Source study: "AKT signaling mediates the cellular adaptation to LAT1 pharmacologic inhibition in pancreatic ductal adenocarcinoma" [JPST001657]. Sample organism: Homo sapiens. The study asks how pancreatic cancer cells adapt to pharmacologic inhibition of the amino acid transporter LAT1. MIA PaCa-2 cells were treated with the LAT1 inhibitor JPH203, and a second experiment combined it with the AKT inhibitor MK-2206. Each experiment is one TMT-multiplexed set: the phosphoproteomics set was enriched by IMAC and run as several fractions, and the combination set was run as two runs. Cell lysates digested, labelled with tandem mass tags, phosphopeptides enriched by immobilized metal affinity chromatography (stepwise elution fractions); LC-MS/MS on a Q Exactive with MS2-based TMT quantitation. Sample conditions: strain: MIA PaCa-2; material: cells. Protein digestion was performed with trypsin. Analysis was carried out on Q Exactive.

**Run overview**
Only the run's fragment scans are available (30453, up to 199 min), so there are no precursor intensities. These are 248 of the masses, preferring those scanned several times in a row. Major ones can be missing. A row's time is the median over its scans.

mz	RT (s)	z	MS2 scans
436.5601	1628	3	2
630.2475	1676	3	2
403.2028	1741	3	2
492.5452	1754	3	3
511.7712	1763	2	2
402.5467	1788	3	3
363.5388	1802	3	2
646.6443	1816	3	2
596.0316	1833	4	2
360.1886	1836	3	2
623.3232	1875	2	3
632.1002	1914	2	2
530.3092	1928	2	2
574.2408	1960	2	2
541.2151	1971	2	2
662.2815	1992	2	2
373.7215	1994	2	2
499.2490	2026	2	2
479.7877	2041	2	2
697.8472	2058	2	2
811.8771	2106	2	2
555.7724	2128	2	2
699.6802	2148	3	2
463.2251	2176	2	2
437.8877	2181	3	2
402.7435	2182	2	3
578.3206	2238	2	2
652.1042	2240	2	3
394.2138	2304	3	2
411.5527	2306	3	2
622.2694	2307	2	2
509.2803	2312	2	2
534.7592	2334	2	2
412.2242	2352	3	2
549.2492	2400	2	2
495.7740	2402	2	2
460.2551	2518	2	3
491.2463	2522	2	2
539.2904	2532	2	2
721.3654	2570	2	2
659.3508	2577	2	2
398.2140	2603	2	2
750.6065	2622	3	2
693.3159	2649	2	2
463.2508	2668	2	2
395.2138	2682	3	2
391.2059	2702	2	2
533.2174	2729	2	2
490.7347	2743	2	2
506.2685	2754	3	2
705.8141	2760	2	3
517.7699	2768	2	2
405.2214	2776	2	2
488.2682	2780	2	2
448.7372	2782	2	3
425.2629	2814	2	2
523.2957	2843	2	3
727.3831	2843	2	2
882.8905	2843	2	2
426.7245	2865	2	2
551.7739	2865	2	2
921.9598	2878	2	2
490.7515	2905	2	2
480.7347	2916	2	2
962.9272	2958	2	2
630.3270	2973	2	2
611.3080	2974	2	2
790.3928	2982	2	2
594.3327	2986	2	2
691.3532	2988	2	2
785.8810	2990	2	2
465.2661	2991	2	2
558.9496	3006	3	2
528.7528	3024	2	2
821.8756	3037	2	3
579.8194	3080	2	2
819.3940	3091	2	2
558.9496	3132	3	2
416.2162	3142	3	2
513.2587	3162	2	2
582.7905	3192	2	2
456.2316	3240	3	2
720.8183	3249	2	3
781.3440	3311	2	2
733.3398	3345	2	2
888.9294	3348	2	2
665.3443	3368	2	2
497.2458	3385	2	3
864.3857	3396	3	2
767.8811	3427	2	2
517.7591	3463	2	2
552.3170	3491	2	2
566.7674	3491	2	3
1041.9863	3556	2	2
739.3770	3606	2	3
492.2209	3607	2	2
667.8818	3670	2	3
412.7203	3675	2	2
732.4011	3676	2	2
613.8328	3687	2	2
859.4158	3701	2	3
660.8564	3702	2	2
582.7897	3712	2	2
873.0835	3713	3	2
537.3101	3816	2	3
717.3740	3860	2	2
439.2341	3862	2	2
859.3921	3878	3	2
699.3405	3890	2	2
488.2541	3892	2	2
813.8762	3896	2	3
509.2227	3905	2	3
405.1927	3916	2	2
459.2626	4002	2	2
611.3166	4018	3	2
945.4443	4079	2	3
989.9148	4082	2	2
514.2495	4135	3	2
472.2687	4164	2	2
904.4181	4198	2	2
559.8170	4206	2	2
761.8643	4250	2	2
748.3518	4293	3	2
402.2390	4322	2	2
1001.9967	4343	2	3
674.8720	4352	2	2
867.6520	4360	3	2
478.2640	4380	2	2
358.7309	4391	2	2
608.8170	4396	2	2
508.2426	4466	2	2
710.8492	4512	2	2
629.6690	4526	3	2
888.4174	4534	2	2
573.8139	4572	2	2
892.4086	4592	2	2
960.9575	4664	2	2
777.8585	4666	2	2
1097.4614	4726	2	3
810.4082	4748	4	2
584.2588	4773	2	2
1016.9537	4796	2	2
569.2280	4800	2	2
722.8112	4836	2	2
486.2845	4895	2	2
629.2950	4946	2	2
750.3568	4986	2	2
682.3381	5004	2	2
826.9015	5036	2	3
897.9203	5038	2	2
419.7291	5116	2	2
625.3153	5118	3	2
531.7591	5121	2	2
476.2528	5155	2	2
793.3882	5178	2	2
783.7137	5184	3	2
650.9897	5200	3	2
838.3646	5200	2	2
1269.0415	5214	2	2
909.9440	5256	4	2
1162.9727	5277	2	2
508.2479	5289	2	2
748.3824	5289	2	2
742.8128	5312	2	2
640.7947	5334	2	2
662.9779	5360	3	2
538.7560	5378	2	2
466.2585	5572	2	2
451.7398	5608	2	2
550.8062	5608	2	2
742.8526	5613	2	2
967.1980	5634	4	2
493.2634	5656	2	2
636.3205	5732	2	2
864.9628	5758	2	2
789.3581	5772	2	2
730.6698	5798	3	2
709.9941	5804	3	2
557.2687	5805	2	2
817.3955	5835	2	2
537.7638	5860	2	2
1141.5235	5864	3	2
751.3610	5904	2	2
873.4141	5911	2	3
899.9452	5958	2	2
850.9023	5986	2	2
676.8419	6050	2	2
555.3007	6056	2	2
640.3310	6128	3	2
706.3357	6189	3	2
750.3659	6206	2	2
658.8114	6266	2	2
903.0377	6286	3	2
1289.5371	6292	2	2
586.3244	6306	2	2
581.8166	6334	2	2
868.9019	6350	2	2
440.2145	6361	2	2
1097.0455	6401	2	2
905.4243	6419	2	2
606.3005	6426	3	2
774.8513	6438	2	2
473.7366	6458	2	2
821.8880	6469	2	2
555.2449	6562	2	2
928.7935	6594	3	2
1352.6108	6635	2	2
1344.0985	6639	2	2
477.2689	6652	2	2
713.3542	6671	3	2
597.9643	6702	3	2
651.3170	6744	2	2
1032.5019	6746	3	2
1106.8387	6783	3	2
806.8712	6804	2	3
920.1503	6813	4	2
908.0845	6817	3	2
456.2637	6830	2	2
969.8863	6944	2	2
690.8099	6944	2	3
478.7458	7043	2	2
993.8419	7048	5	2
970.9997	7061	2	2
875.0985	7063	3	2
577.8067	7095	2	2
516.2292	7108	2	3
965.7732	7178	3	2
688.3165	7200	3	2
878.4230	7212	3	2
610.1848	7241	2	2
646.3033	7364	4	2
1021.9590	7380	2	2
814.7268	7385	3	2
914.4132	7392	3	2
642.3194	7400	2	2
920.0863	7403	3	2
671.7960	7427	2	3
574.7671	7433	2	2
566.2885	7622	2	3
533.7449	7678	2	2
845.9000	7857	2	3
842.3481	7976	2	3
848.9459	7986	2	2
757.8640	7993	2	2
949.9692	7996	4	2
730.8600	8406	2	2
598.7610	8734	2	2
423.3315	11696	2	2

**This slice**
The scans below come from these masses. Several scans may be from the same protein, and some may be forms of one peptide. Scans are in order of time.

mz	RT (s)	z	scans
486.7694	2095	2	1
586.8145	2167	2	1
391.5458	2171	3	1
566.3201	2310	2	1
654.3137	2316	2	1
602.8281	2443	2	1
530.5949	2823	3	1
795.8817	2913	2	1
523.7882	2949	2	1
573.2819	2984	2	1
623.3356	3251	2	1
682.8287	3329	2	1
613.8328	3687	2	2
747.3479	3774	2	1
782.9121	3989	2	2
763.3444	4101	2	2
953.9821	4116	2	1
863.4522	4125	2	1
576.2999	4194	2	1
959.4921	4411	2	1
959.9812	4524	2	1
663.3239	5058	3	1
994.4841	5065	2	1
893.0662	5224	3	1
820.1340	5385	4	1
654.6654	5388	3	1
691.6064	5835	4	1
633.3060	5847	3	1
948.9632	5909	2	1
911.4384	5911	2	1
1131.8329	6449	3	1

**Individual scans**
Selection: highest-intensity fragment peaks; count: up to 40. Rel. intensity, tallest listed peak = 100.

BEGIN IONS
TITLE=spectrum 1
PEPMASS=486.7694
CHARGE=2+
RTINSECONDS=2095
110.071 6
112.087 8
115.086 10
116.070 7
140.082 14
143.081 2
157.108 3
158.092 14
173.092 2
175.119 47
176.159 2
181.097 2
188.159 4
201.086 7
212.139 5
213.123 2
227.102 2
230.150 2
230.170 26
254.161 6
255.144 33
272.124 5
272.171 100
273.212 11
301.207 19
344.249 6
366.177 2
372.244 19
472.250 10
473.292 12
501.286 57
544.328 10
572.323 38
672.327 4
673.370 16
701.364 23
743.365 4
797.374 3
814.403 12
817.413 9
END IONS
Identified fragments: 175.119 = y(1); 272.171 = y(2); 472.250 = y(4); 672.327 = y(6); 301.207 = b(1); 372.244 = b(2); 501.286 = b(3); 572.323 = b(4); 701.364 = b(5); 157.108 = y(1)-H2O; 158.092 = y(1)-NH3; 254.161 = y(2)-H2O; 255.144 = y(2)-NH3; 273.212 = a(1); 344.249 = a(2); 473.292 = a(3); 544.328 = a(4); 673.370 = a(5); 173.092 = internal-AE-CO; 201.086 = internal-AE; 227.102 = internal-EP; 272.124 = internal-AEA; 112.087 = imm. R-NH3; 230.170 = cleaved tag
Peptide: [+229.1629]-AAEAEPR (confidence 0.99)

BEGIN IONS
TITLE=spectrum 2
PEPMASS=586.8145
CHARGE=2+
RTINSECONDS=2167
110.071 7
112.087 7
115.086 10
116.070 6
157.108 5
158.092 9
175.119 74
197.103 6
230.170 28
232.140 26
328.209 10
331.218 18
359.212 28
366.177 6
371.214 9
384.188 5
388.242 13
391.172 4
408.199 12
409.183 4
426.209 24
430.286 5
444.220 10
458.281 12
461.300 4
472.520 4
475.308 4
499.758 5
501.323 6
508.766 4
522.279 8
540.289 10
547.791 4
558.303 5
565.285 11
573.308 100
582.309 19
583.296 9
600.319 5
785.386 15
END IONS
Identified fragments: 175.119 = y(1); 331.218 = y(2); 388.242 = y(3); 600.319 = y(5); 359.212 = b(1); 458.281 = b(2); 573.308 = b(3); 785.386 = b(5); 499.758 = b(7)++; 157.108 = y(1)-H2O; 158.092 = y(1)-NH3; 371.214 = y(3)-NH3; 582.309 = y(5)-H2O; 583.296 = y(5)-NH3; 430.286 = a(2); 426.209 = internal-PDGR; 112.087 = imm. R-NH3; 230.170 = cleaved tag
Peptide: [+229.1629]-EVDPDGRR (confidence 0.99)

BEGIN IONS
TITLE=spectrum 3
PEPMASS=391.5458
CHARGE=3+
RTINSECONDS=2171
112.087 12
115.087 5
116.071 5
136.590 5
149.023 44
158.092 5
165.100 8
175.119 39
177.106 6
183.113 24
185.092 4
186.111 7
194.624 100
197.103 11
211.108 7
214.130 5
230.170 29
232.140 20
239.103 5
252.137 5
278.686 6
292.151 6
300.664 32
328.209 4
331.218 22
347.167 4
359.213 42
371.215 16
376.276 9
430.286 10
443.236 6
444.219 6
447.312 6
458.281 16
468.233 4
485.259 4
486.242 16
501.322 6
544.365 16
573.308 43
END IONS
Same neutral mass as scan 2, in a different charge state and at about the same time. The peaks in common include scan 2's b(1), b(2), b(3), y(1) and y(2).
Identified fragments: 175.119 = y(1); 331.218 = y(2); 194.624 = y(3)++; 252.137 = y(4)++; 300.664 = y(5)++; 359.213 = b(1); 458.281 = b(2); 573.308 = b(3); 158.092 = y(1)-NH3; 371.215 = y(3)-NH3; 186.111 = y(3)-NH3++; 485.259 = y(4)-H2O; 486.242 = y(4)-NH3; 292.151 = y(5)-NH3++; 430.286 = a(2); 214.130 = internal-GR; 112.087 = imm. R-NH3; 230.170 = cleaved tag
Peptide: [+229.1629]-EVDPDGRR (confidence 0.99)

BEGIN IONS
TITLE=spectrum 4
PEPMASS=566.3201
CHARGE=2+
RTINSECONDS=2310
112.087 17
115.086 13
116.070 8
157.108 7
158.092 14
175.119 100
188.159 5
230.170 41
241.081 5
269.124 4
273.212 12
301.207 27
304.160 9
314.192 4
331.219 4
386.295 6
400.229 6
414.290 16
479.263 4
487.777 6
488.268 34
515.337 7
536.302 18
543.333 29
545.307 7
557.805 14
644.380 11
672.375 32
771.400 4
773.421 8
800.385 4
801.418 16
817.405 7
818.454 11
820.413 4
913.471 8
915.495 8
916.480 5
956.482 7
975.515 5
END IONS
Identified fragments: 175.119 = y(1); 331.219 = y(2); 301.207 = b(1); 414.290 = b(2); 543.333 = b(3); 672.375 = b(4); 801.418 = b(5); 479.263 = b(6)++; 157.108 = y(1)-H2O; 158.092 = y(1)-NH3; 314.192 = y(2)-NH3; 273.212 = a(1); 386.295 = a(2); 515.337 = a(3); 644.380 = a(4); 773.421 = a(5); 557.805 = precursor-NH3++; 112.087 = imm. R-NH3; 230.170 = cleaved tag
Peptide: [+229.1629]-ALEEERR (confidence 0.95)

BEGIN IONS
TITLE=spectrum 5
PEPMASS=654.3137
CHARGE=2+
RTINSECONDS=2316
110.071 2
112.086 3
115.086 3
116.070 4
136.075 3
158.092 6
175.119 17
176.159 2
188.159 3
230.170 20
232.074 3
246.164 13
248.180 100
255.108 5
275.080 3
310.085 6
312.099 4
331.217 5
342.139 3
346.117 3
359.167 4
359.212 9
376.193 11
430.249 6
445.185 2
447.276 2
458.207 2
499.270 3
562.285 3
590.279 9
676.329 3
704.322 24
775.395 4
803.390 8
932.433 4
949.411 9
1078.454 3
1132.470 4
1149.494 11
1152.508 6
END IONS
Identified fragments: 175.119 = y(1); 376.193 = y(3); 949.411 = y(8); 359.212 = b(1); 430.249 = b(2); 590.279 = b(3); 704.322 = b(4); 803.390 = b(5); 932.433 = b(6); 158.092 = y(1)-NH3; 359.167 = y(3)-NH3; 331.217 = a(1); 562.285 = a(3); 676.329 = a(4); 775.395 = a(5); 346.117 = internal-AC[+57.0215]N; 445.185 = internal-AC[+57.0215]NV; 112.086 = imm. R-NH3; 230.170 = cleaved tag
Peptide: [+229.1629]-EAC[+57.0215]NVESNR (confidence 0.99)

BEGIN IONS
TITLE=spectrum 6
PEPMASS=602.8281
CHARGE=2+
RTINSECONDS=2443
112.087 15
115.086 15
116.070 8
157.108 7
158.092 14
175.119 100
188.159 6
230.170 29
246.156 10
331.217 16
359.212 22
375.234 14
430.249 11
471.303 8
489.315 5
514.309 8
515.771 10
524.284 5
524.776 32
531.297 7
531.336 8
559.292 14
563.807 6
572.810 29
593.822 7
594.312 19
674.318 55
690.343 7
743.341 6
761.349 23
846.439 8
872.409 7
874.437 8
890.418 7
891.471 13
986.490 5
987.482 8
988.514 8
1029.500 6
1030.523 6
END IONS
Identified fragments: 175.119 = y(1); 331.217 = y(2); 531.336 = y(4); 846.439 = y(7); 359.212 = b(1); 430.249 = b(2); 559.292 = b(3); 674.318 = b(4); 761.349 = b(5); 874.437 = b(6); 515.771 = b(7)++; 157.108 = y(1)-H2O; 158.092 = y(1)-NH3; 514.309 = y(4)-NH3; 743.341 = b(5)-H2O; 531.297 = a(3); 593.822 = precursor-H2O++; 594.312 = precursor-NH3++; 112.087 = imm. R-NH3; 230.170 = cleaved tag
Peptide: [+229.1629]-EAEDSLRR (confidence 0.99)

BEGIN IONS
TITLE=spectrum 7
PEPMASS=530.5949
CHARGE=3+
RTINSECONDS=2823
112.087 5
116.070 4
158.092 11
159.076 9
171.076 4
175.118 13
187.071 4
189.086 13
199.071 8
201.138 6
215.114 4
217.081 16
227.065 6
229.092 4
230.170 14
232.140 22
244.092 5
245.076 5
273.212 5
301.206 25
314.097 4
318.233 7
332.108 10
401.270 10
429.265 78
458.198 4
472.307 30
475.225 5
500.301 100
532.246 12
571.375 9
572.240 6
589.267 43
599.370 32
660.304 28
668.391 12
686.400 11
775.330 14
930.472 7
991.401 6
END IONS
Identified fragments: 175.118 = y(1); 232.140 = y(2); 475.225 = y(4); 532.246 = y(5); 589.267 = y(6); 660.304 = y(7); 775.330 = y(8); 991.401 = y(10); 301.206 = b(1); 429.265 = b(2); 500.301 = b(3); 599.370 = b(4); 686.400 = b(5); 930.472 = b(7); 158.092 = y(1)-NH3; 215.114 = y(2)-NH3; 458.198 = y(4)-NH3; 572.240 = y(6)-NH3; 668.391 = b(5)-H2O; 273.212 = a(1); 401.270 = a(2); 472.307 = a(3); 571.375 = a(4); 159.076 = internal-DA-CO; 187.071 = internal-DA; 189.086 = internal-SE-CO; 199.071 = internal-SE-H2O; 217.081 = internal-SE; 227.065 = internal-ED-H2O; 229.092 = internal-GGN; 244.092 = internal-NE; 245.076 = internal-ED; 314.097 = internal-SED-H2O; 332.108 = internal-SED; 112.087 = imm. R-NH3; 230.170 = cleaved tag
Peptide: [+229.1629]-AQAVSEDAGGNEGR (confidence 0.99)

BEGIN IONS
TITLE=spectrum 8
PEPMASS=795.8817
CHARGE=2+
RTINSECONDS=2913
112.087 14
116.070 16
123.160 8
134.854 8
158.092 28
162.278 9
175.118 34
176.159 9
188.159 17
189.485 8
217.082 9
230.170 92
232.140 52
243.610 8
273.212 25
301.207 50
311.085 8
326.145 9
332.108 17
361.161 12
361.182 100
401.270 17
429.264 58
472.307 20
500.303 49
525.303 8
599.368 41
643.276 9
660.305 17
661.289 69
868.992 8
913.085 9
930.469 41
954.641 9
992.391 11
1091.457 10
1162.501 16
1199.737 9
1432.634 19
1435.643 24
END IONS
Relative to scan 7, this peptide measures about 0.99 Da heavier. Recurring here: that scan's b(1), b(2), b(3), b(4), b(7), y(1) and y(2). Shifted by that mass: scan 7's y(7) to 661.289, y(10) to 992.391.
Identified fragments: 175.118 = y(1); 232.140 = y(2); 361.182 = y(3); 661.289 = y(7); 992.391 = y(10); 1091.457 = y(11); 1162.501 = y(12); 301.207 = b(1); 429.264 = b(2); 500.303 = b(3); 599.368 = b(4); 930.469 = b(7); 158.092 = y(1)-NH3; 643.276 = y(7)-H2O; 273.212 = a(1); 401.270 = a(2); 472.307 = a(3); 217.082 = internal-SE; 332.108 = internal-SED; 112.087 = imm. R-NH3; 230.170 = cleaved tag
Peptide: [+229.1629]-AQAVSEDAGGN[+0.9840]EGR (confidence 0.98)

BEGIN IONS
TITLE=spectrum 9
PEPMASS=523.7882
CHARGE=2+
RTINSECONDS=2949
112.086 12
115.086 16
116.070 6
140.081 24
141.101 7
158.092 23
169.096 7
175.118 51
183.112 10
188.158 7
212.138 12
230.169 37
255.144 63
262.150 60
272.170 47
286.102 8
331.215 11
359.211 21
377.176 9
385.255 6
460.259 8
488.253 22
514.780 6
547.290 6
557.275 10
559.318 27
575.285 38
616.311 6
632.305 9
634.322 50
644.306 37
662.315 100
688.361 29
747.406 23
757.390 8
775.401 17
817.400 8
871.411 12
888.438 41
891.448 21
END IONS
Identified fragments: 175.118 = y(1); 272.170 = y(2); 385.255 = y(3); 559.318 = y(5); 688.361 = y(6); 359.211 = b(1); 488.253 = b(2); 575.285 = b(3); 662.315 = b(4); 775.401 = b(5); 158.092 = y(1)-NH3; 255.144 = y(2)-NH3; 557.275 = b(3)-H2O; 644.306 = b(4)-H2O; 757.390 = b(5)-H2O; 331.215 = a(1); 460.259 = a(2); 547.290 = a(3); 634.322 = a(4); 747.406 = a(5); 514.780 = precursor-H2O++; 112.086 = imm. R-NH3; 230.169 = cleaved tag
Peptide: [+229.1629]-EESSIPR (confidence 0.99)

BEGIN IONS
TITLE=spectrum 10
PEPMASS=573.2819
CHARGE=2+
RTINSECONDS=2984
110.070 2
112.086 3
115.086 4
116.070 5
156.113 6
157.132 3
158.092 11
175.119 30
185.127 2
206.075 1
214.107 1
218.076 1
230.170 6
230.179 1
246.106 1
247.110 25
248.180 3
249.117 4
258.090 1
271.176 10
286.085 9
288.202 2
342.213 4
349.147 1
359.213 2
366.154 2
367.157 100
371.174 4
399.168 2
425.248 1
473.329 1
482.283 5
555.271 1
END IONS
Identified fragments: none made
Peptide: none found

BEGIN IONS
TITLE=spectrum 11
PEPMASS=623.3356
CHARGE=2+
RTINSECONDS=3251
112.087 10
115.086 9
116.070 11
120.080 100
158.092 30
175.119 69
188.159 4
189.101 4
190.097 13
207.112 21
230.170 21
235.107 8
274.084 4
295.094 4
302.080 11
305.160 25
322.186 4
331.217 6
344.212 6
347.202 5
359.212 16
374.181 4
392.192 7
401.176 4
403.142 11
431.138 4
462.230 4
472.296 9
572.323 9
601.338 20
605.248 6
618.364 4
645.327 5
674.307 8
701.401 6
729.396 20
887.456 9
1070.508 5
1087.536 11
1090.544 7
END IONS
Identified fragments: 175.119 = y(1); 645.327 = y(5); 887.456 = y(7); 359.212 = b(1); 472.296 = b(2); 601.338 = b(3); 729.396 = b(4); 158.092 = y(1)-NH3; 401.176 = y(3)-NH3; 331.217 = a(1); 701.401 = a(4); 112.087 = imm. R-NH3; 230.170 = cleaved tag
Peptide: [+229.1629]-EIEQVNER (confidence 0.99)

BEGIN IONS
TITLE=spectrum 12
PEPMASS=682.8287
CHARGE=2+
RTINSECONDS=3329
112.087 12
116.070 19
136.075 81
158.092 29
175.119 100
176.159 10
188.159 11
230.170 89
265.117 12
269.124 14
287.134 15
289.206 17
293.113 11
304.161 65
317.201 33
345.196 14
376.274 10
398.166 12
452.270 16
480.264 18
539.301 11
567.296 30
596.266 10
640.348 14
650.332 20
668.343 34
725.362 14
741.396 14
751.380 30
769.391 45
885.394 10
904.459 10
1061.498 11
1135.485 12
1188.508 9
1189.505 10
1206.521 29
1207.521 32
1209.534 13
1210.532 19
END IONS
Identified fragments: 175.119 = y(1); 304.161 = y(2); 596.266 = y(4); 885.394 = y(7); 317.201 = b(1); 480.264 = b(2); 567.296 = b(3); 668.343 = b(4); 769.391 = b(5); 1061.498 = b(7); 158.092 = y(1)-NH3; 287.134 = y(2)-NH3; 650.332 = b(4)-H2O; 751.380 = b(5)-H2O; 289.206 = a(1); 452.270 = a(2); 539.301 = a(3); 640.348 = a(4); 741.396 = a(5); 265.117 = internal-TY; 293.113 = internal-YE; 112.087 = imm. R-NH3; 136.075 = imm. Y; 230.170 = cleaved tag
Peptide: [+229.1629]-SYSTTYEER (confidence 0.99)

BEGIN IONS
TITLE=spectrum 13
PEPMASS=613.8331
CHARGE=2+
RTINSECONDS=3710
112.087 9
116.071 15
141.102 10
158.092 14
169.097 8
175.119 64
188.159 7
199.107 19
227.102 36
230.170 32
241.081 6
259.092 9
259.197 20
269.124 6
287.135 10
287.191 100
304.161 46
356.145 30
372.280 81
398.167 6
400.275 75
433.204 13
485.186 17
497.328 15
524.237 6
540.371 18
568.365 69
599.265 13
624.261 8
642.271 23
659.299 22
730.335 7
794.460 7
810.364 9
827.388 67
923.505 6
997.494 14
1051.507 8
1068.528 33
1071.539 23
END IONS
Identified fragments: 175.119 = y(1); 304.161 = y(2); 433.204 = y(3); 659.299 = y(5); 730.335 = y(6); 827.388 = y(7); 287.191 = b(1); 400.275 = b(2); 497.328 = b(3); 568.365 = b(4); 794.460 = b(6); 923.505 = b(7); 158.092 = y(1)-NH3; 287.135 = y(2)-NH3; 642.271 = y(5)-NH3; 810.364 = y(7)-NH3; 259.197 = a(1); 372.280 = a(2); 540.371 = a(4); 141.102 = internal-PA-CO; 169.097 = internal-PA; 199.107 = internal-PE-CO; 227.102 = internal-PE; 241.081 = internal-EE-H2O; 259.092 = internal-EE; 356.145 = internal-PEE; 485.186 = internal-PEEE; 524.237 = internal-PAPEE; 112.087 = imm. R-NH3; 230.170 = cleaved tag
Peptide: [+229.1629]-GIPAPEEER (confidence 0.99)

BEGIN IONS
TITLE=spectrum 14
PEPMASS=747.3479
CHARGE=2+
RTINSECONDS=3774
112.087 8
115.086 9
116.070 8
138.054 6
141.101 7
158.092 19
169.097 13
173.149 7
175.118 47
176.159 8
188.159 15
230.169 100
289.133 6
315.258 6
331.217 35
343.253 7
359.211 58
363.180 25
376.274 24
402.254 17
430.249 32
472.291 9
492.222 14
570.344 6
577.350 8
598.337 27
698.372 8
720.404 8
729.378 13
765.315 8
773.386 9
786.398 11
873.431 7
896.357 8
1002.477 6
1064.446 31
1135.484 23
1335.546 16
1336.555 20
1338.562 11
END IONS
Identified fragments: 175.118 = y(1); 363.180 = y(3); 492.222 = y(4); 765.315 = y(7); 896.357 = y(8); 1064.446 = y(10); 1135.484 = y(11); 359.211 = b(1); 430.249 = b(2); 598.337 = b(4); 729.378 = b(5); 786.398 = b(6); 873.431 = b(7); 1002.477 = b(8); 158.092 = y(1)-NH3; 289.133 = y(2)-NH3; 331.217 = a(1); 402.254 = a(2); 570.344 = a(4); 141.101 = internal-AP-CO; 169.097 = internal-AP; 112.087 = imm. R-NH3; 230.169 = cleaved tag
Peptide: [+229.1629]-EAPAMGSEEGMR (confidence 0.99)

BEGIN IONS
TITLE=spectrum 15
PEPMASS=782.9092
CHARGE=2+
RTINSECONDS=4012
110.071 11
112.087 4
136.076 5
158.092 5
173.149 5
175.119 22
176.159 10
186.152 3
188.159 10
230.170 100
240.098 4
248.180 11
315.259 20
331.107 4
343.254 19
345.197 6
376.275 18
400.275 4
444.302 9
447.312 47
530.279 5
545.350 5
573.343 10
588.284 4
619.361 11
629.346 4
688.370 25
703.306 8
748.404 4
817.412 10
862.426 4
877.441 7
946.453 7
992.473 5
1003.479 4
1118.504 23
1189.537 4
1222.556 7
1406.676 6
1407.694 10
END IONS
Identified fragments: 376.275 = y(1); 447.312 = y(2); 619.361 = y(4); 748.404 = y(5); 877.441 = y(6); 992.473 = y(7); 1222.556 = y(9); 343.254 = b(1); 444.302 = b(2); 573.343 = b(3); 688.370 = b(4); 817.412 = b(5); 946.453 = b(6); 1003.479 = b(7); 1118.504 = b(8); 1189.537 = b(9); 315.259 = a(1); 545.350 = a(3); 230.170 = cleaved tag
Peptide: [+229.1629]-LTEDEEGN[+0.9840]AK[+229.1629] (confidence 0.99)

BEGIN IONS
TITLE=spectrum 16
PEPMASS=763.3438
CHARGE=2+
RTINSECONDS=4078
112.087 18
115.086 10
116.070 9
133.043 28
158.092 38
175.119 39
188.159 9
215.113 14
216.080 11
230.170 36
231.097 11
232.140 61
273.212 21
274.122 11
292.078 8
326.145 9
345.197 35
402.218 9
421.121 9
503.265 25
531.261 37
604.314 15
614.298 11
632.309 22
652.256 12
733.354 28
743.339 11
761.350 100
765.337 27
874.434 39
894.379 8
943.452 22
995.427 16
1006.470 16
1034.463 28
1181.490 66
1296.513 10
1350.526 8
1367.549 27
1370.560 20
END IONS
Identified fragments: 175.119 = y(1); 232.140 = y(2); 652.256 = y(5); 765.337 = y(6); 894.379 = y(7); 995.427 = y(8); 1181.490 = y(10); 345.197 = b(1); 402.218 = b(2); 531.261 = b(3); 632.309 = b(4); 761.350 = b(5); 874.434 = b(6); 1034.463 = b(7); 158.092 = y(1)-NH3; 215.113 = y(2)-NH3; 614.298 = b(4)-H2O; 743.339 = b(5)-H2O; 503.265 = a(3); 604.314 = a(4); 733.354 = a(5); 1006.470 = a(7); 231.097 = internal-ET; 274.122 = internal-LC[+57.0215]; 292.078 = internal-C[+57.0215]M; 421.121 = internal-C[+57.0215]ME; 112.087 = imm. R-NH3; 133.043 = imm. C(cam); 230.170 = cleaved tag
Peptide: [+229.1629]-N[+0.9840]GETELC[+57.0215]MEGR (confidence 0.99)

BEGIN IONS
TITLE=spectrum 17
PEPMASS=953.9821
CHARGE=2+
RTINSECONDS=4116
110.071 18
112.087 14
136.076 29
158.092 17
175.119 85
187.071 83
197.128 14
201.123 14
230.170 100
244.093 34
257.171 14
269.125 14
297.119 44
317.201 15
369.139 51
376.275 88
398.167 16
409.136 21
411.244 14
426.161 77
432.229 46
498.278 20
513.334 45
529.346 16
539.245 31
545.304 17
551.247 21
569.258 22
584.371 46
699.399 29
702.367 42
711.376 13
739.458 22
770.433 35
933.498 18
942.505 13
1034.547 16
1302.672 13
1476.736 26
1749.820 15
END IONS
Identified fragments: 175.119 = y(1); 545.304 = y(4); 317.201 = b(1); 432.229 = b(2); 158.092 = y(1)-NH3; 112.087 = imm. R-NH3; 230.170 = cleaved tag
Peptide: [+229.1629]-SDSSTASTPVAEQIER (confidence 0.80)

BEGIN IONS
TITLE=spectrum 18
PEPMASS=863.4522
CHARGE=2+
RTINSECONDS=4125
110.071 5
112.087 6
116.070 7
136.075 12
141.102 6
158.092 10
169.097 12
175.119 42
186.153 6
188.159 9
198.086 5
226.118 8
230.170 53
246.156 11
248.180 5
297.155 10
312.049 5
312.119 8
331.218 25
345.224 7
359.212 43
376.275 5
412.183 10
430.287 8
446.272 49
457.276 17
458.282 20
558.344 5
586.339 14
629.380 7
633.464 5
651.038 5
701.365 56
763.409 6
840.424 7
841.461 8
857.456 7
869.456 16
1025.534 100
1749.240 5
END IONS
Identified fragments: 175.119 = y(1); 345.224 = y(3); 446.272 = y(4); 1025.534 = y(10); 359.212 = b(1); 458.282 = b(2); 586.339 = b(3); 701.365 = b(4); 869.456 = b(6); 158.092 = y(1)-NH3; 840.424 = y(8)-NH3; 331.218 = a(1); 430.287 = a(2); 558.344 = a(3); 841.461 = a(6); 141.102 = internal-PA-CO; 169.097 = internal-PA; 297.155 = internal-PAQ; 412.183 = internal-QDPA; 112.087 = imm. R-NH3; 230.170 = cleaved tag
Peptide: [+229.1629]-EVQDPAPAQDTGLR (confidence 0.99)

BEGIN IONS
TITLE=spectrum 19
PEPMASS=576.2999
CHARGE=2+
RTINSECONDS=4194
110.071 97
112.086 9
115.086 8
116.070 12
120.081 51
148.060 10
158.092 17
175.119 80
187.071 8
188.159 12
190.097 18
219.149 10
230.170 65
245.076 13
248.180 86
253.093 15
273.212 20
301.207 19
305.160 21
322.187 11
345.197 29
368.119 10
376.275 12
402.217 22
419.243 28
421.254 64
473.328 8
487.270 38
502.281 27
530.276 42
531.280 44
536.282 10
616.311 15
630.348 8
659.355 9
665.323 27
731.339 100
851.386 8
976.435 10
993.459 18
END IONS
Identified fragments: 175.119 = y(1); 322.187 = y(2); 421.254 = y(3); 536.282 = y(4); 665.323 = y(5); 851.386 = y(7); 301.207 = b(1); 487.270 = b(3); 616.311 = b(4); 731.339 = b(5); 158.092 = y(1)-NH3; 305.160 = y(2)-NH3; 273.212 = a(1); 187.071 = internal-AD; 245.076 = internal-DE; 112.086 = imm. R-NH3; 120.081 = imm. F; 230.170 = cleaved tag
Peptide: [+229.1629]-AADEDVFR (confidence 0.99)

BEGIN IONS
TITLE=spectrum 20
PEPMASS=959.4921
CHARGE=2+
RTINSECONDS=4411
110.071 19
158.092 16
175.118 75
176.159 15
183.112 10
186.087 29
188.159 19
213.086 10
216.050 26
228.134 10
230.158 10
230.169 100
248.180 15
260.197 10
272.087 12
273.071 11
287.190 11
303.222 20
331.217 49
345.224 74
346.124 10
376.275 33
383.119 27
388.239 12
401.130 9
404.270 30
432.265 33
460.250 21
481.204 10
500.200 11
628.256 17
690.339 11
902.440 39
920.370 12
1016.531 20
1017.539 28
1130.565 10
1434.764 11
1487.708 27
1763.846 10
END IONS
Identified fragments: 175.118 = y(1); 345.224 = y(3); 460.250 = y(4); 690.339 = y(6); 1016.531 = y(9); 331.217 = b(1); 432.265 = b(2); 902.440 = b(7); 158.092 = y(1)-NH3; 303.222 = a(1); 404.270 = a(2); 228.134 = internal-VQ; 346.124 = internal-TED; 230.169 = cleaved tag
Peptide: [+229.1629]-TTPNSGDVQVTEDAVR (confidence 0.90)

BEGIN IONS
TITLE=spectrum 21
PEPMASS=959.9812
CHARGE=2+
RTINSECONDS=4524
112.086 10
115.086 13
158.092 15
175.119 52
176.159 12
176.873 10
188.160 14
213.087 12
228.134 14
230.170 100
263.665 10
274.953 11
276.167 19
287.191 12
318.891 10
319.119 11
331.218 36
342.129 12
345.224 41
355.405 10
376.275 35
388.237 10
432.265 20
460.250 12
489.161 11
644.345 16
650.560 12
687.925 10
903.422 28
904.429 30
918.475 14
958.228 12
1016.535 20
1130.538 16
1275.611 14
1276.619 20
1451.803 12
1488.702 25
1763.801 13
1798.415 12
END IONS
Compared with scan 20, this peptide measures about 0.98 Da heavier. Recurring here: scan 20's b(1), b(2), y(1), y(3), y(4) and y(9). Shifted by that mass: scan 20's b(7) to 903.422.
Identified fragments: 175.119 = y(1); 345.224 = y(3); 460.250 = y(4); 1016.535 = y(9); 1275.611 = y(12); 331.218 = b(1); 432.265 = b(2); 644.345 = b(4); 903.422 = b(7); 158.092 = y(1)-NH3; 112.086 = imm. R-NH3; 230.170 = cleaved tag; 904.429 = b(7) isotope; 1276.619 = y(12) isotope
Peptide: [+229.1629]-TTPN[+0.9840]SGDVQVTEDAVR (confidence 0.98)

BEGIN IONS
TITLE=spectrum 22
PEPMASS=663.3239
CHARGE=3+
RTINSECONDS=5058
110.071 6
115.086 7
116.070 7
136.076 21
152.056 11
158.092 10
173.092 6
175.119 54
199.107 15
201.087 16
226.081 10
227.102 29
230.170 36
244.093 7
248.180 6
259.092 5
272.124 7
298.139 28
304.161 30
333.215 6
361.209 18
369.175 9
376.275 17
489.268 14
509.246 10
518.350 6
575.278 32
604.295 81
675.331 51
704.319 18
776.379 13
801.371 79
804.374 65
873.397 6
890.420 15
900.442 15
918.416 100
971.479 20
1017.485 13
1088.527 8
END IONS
Identified fragments: 175.119 = y(1); 304.161 = y(2); 575.278 = y(5); 704.319 = y(6); 801.371 = y(7); 900.442 = y(8); 971.479 = y(9); 361.209 = b(1); 489.268 = b(2); 604.295 = b(3); 675.331 = b(4); 804.374 = b(5); 918.416 = b(6); 1017.485 = b(7); 1088.527 = b(8); 158.092 = y(1)-NH3; 333.215 = a(1); 776.379 = a(5); 890.420 = a(6); 173.092 = internal-AE-CO; 199.107 = internal-PE-CO; 201.087 = internal-AE; 227.102 = internal-PE; 244.093 = internal-QD; 259.092 = internal-EE; 272.124 = internal-EAA; 298.139 = internal-PEA; 369.175 = internal-PEAA; 230.170 = cleaved tag
Peptide: [+229.1629]-MQDAENVAVPEAAEER (confidence 0.99)

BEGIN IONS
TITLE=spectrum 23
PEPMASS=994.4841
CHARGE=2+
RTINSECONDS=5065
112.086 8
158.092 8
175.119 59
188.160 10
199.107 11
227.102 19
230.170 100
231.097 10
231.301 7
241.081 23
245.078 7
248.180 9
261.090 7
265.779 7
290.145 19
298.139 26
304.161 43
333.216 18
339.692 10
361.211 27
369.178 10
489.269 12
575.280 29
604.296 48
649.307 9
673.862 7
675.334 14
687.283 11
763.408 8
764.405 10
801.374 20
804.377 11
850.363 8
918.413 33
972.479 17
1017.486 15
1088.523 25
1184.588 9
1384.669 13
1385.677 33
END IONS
The same neutral mass as scan 22, at another charge and at about the same time. Shared peaks include scan 22's b(5), b(6), b(7), b(8), y(1), y(2), y(5) and y(7).
Identified fragments: 175.119 = y(1); 304.161 = y(2); 575.280 = y(5); 801.374 = y(7); 1184.588 = y(11); 1384.669 = y(13); 361.211 = b(1); 489.269 = b(2); 604.296 = b(3); 675.334 = b(4); 804.377 = b(5); 918.413 = b(6); 1017.486 = b(7); 1088.523 = b(8); 158.092 = y(1)-NH3; 333.216 = a(1); 199.107 = internal-PE-CO; 227.102 = internal-PE; 298.139 = internal-PEA; 369.178 = internal-PEAA; 112.086 = imm. R-NH3; 230.170 = cleaved tag
Peptide: [+229.1629]-MQDAENVAVPEAAEER (confidence 0.99)

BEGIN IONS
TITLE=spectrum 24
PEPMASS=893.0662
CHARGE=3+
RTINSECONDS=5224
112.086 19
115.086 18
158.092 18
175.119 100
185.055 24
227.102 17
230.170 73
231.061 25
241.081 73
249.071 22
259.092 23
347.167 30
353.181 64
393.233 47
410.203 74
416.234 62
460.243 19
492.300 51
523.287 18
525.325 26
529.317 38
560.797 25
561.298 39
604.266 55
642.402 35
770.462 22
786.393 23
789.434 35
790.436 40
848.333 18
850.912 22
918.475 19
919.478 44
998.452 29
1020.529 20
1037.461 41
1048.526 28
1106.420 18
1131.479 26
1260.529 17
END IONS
Identified fragments: 175.119 = y(1); 347.167 = y(3); 604.266 = y(5); 848.333 = y(7); 1106.420 = y(9); 1131.479 = y(18)++; 416.234 = b(2); 529.317 = b(3); 642.402 = b(4); 770.462 = b(5); 786.393 = b(11)++; 850.912 = b(12)++; 1037.461 = b(15)++; 158.092 = y(1)-NH3; 112.086 = imm. R-NH3; 230.170 = cleaved tag
Peptide: [+229.1629]-ADLLQREEEEEEEEDQEGDR (confidence 0.99)

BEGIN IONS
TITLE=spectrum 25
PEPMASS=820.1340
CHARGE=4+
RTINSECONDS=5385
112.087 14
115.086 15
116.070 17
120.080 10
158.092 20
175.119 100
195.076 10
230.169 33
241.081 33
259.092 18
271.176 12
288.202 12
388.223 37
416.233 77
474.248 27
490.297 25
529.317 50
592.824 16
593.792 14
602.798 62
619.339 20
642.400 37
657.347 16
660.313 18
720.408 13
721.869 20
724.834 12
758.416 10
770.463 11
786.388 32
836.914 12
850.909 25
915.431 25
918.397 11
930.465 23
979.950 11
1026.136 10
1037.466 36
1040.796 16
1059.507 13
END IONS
Against scan 24, this peptide measures about 600.33 Da heavier. Recurring here: that scan's b(2), b(3), b(4), b(5), b(11)++, b(12)++, b(15)++ and y(1).
Identified fragments: 175.119 = y(1); 288.202 = y(2); 490.297 = y(4); 619.339 = y(5); 388.223 = y(6)++; 474.248 = y(8)++; 602.798 = y(10)++; 660.313 = y(11)++; 724.834 = y(12)++; 918.397 = y(15)++; 416.233 = b(2); 529.317 = b(3); 642.400 = b(4); 770.463 = b(5); 592.824 = b(8)++; 657.347 = b(9)++; 721.869 = b(10)++; 786.388 = b(11)++; 850.909 = b(12)++; 915.431 = b(13)++; 979.950 = b(14)++; 1037.466 = b(15)++; 158.092 = y(1)-NH3; 271.176 = y(2)-NH3; 758.416 = y(6)-NH3; 930.465 = y(8)-NH3; 1059.507 = y(9)-NH3; 593.792 = y(10)-H2O++; 241.081 = internal-EE-H2O; 259.092 = internal-EE; 112.087 = imm. R-NH3; 230.169 = cleaved tag
Peptide: [+229.1629]-ADLLQREEEEEEEEDQEGDRETTIR (confidence 0.99)

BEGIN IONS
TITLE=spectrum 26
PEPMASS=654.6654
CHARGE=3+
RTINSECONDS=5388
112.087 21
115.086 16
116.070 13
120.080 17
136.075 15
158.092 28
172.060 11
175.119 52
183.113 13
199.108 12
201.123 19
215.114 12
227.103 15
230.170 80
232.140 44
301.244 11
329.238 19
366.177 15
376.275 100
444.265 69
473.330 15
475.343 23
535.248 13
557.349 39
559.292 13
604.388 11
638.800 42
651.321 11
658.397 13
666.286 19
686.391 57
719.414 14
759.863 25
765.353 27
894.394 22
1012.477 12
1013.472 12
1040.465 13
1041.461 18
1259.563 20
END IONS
Identified fragments: 175.119 = y(1); 232.140 = y(2); 535.248 = y(5); 666.286 = y(6); 765.353 = y(7); 894.394 = y(8); 638.800 = y(11)++; 759.863 = y(13)++; 329.238 = b(1); 444.265 = b(2); 557.349 = b(3); 686.391 = b(4); 158.092 = y(1)-NH3; 215.114 = y(2)-NH3; 1259.563 = y(11)-NH3; 301.244 = a(1); 658.397 = a(4); 199.108 = internal-EP-CO; 227.103 = internal-EP; 112.087 = imm. R-NH3; 230.170 = cleaved tag
Peptide: [+229.1629]-VDLEPEREVMSSEGR (confidence 0.99)

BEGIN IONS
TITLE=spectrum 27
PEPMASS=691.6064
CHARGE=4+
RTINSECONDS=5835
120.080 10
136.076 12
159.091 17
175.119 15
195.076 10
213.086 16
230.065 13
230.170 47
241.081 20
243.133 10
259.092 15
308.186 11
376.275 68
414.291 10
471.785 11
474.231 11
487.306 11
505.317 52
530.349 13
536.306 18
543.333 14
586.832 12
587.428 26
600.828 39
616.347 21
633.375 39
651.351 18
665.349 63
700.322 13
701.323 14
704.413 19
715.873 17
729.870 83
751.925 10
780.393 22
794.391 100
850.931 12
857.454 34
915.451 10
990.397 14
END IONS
Identified fragments: 376.275 = y(1); 505.317 = y(2); 633.375 = y(3); 704.413 = y(4); 587.428 = b(1); 471.785 = b(4)++; 536.306 = b(5)++; 600.828 = b(6)++; 665.349 = b(7)++; 729.870 = b(8)++; 794.391 = b(9)++; 850.931 = b(10)++; 915.451 = b(11)++; 487.306 = y(2)-H2O; 616.347 = y(3)-NH3; 308.186 = y(3)-H2O++; 241.081 = internal-EE-H2O; 243.133 = internal-EL; 259.092 = internal-EE; 230.170 = cleaved tag
Peptide: [+229.1629]-K[+229.1629]PEEEEEEELEETAQEK[+229.1629] (confidence 0.99)

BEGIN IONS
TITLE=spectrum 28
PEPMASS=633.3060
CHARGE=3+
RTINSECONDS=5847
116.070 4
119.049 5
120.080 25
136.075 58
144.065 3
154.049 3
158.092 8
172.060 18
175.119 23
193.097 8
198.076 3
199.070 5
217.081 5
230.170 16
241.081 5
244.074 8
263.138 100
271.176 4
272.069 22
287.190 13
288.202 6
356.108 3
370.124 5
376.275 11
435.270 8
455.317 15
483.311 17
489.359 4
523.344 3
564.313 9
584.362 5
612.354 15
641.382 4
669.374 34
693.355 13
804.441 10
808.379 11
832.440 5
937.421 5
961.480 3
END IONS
Identified fragments: 175.119 = y(1); 288.202 = y(2); 435.270 = y(3); 564.313 = y(4); 693.355 = y(5); 808.379 = y(6); 937.421 = y(7); 287.190 = b(1); 483.311 = b(3); 612.354 = b(4); 669.374 = b(5); 832.440 = b(6); 961.480 = b(7); 158.092 = y(1)-NH3; 271.176 = y(2)-NH3; 455.317 = a(3); 584.362 = a(4); 641.382 = a(5); 804.441 = a(6); 120.080 = imm. F; 136.075 = imm. Y; 230.170 = cleaved tag
Peptide: [+229.1629]-GPVEGYEEN[+0.9840]EEFLR (confidence 0.99)

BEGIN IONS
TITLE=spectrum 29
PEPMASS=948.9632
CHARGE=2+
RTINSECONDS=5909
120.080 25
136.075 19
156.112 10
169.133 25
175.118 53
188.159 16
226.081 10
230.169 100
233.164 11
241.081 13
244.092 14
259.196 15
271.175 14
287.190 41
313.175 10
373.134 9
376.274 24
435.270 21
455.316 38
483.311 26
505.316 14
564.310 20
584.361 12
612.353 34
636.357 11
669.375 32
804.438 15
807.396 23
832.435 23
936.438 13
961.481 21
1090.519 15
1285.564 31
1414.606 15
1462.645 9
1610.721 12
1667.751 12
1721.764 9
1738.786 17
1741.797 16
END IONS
Against scan 28, the neutral mass is about 0.98 Da lighter. The peaks in common include that scan's b(3), b(4), b(5), b(6), b(7), y(1), y(3) and y(4). Shifted by that mass: that scan's y(6) to 807.396, y(7) to 936.438.
Identified fragments: 175.118 = y(1); 435.270 = y(3); 564.310 = y(4); 807.396 = y(6); 936.438 = y(7); 1285.564 = y(10); 1414.606 = y(11); 1610.721 = y(13); 287.190 = b(1); 483.311 = b(3); 612.353 = b(4); 669.375 = b(5); 832.435 = b(6); 961.481 = b(7); 1090.519 = b(8); 1462.645 = b(11); 271.175 = y(2)-NH3; 259.196 = a(1); 455.316 = a(3); 584.361 = a(4); 804.438 = a(6); 226.081 = internal-EN-H2O; 244.092 = internal-EN; 373.134 = internal-EEN; 120.080 = imm. F; 136.075 = imm. Y; 230.169 = cleaved tag
Peptide: [+229.1629]-GPVEGYEENEEFLR (confidence 0.99)

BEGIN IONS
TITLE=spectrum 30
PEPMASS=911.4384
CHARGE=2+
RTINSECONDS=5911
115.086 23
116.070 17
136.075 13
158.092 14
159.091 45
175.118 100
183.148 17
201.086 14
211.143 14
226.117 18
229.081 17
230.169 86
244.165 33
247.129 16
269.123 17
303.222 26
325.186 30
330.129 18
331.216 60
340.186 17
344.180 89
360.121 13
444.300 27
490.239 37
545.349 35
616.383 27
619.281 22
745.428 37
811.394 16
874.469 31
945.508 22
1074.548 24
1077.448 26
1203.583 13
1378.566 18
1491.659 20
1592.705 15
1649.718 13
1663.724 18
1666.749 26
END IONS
Identified fragments: 175.118 = y(1); 490.239 = y(3); 619.281 = y(4); 1077.448 = y(8); 1378.566 = y(11); 1491.659 = y(12); 331.216 = b(1); 444.300 = b(2); 545.349 = b(3); 616.383 = b(4); 745.428 = b(5); 874.469 = b(6); 945.508 = b(7); 1074.548 = b(8); 1203.583 = b(9); 158.092 = y(1)-NH3; 303.222 = a(1); 201.086 = internal-AE; 330.129 = internal-AEE; 159.091 = imm. W; 230.169 = cleaved tag
Peptide: [+229.1629]-TLTAEEAEEEWER (confidence 0.99)

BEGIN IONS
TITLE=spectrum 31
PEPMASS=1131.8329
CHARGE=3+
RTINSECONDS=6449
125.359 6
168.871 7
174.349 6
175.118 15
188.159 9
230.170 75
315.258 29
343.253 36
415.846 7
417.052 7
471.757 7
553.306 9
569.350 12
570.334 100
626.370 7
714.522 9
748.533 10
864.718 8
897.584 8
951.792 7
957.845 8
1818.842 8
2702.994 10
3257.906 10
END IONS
Identified fragments: 175.118 = y(1); 570.334 = y(5); 471.757 = y(8)++; 343.253 = b(1); 569.350 = b(3); 626.370 = b(4); 553.306 = y(5)-NH3; 315.258 = a(1); 230.170 = cleaved tag
Peptide: [+229.1629]-LPEGPVDS[+79.9663]EDDEEEDEEIDRTDPLQGR (confidence 0.55)

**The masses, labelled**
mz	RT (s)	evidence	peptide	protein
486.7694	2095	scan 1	[+229.1629]-AAEAEPR	EIF3B
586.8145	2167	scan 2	[+229.1629]-EVDPDGRR	DNM1L
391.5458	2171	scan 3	[+229.1629]-EVDPDGRR	DNM1L
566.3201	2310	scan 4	[+229.1629]-ALEEERR	PHLDB1 (or a close relative)
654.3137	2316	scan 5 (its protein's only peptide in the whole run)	[+229.1629]-EAC[+57.0215]NVESNR	DIAPH3 (rests on one peptide)
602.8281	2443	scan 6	[+229.1629]-EAEDSLRR	NARS1
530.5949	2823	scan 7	[+229.1629]-AQAVSEDAGGNEGR	EIF3B
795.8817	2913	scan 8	[+229.1629]-AQAVSEDAGGN[+0.9840]EGR	EIF3B
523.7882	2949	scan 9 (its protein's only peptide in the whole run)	[+229.1629]-EESSIPR	HCCS (rests on one peptide)
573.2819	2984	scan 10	no label	-
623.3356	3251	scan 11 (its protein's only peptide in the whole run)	[+229.1629]-EIEQVNER	TFPT (rests on one peptide)
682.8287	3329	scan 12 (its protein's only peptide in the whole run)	[+229.1629]-SYSTTYEER	SLC1A5 (rests on one peptide)
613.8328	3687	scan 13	[+229.1629]-GIPAPEEER	AHSA1
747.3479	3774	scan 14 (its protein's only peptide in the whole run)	[+229.1629]-EAPAMGSEEGMR	MIDEAS (rests on one peptide)
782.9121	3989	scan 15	[+229.1629]-LTEDEEGN[+0.9840]AK[+229.1629]	PDHX
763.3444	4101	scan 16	[+229.1629]-N[+0.9840]GETELC[+57.0215]MEGR	AHSA1
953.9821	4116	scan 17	[+229.1629]-SDSSTASTPVAEQIER (uncertain)	DBN1, if the peptide is right
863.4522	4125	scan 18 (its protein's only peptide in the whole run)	[+229.1629]-EVQDPAPAQDTGLR	MRPL43 (rests on one peptide)
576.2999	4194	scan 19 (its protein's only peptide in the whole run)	[+229.1629]-AADEDVFR	SETX (rests on one peptide)
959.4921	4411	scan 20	[+229.1629]-TTPNSGDVQVTEDAVR	GTF2F1
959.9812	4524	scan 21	[+229.1629]-TTPN[+0.9840]SGDVQVTEDAVR	GTF2F1
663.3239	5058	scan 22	[+229.1629]-MQDAENVAVPEAAEER	EIF3B
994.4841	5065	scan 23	[+229.1629]-MQDAENVAVPEAAEER	EIF3B
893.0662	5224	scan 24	[+229.1629]-ADLLQREEEEEEEEDQEGDR	PWP2
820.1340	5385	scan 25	[+229.1629]-ADLLQREEEEEEEEDQEGDRETTIR	PWP2
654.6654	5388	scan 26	[+229.1629]-VDLEPEREVMSSEGR	RAP2C
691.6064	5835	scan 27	[+229.1629]-K[+229.1629]PEEEEEEELEETAQEK[+229.1629]	RRP9
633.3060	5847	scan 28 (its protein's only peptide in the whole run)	[+229.1629]-GPVEGYEEN[+0.9840]EEFLR	TRMT112 (rests on one peptide)
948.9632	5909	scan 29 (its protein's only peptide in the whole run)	[+229.1629]-GPVEGYEENEEFLR	TRMT112 (rests on one peptide)
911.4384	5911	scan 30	[+229.1629]-TLTAEEAEEEWER	GTF2F1
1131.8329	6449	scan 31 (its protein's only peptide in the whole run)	[+229.1629]-LPEGPVDS[+79.9663]EDDEEEDEEIDRTDPLQGR (uncertain)	RAPGEF6, if the peptide is right (rests on one peptide)

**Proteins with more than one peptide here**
- Scans 1, 7, 8, 22 and 23: 3 peptides of Eukaryotic translation initiation factor 3 subunit B (EIF3B, P55884). These scans cover residues 1-16 and 121-141 of its 814 residues.
- Scans 13 and 16: 2 peptides of Activator of 90 kDa heat shock protein ATPase homolog 1 (AHSA1, O95433). These scans cover residues 295-314 of its 338 residues.
- Scans 20, 21 and 30: 2 peptides of General transcription factor IIF subunit 1 (GTF2F1, P35269). These scans cover residues 154-166 and 445-460 of its 517 residues.
- Scans 24 and 25: 2 peptides of Periodic tryptophan protein 2 homolog (PWP2, Q15269). These scans cover residues 234-258 of its 919 residues.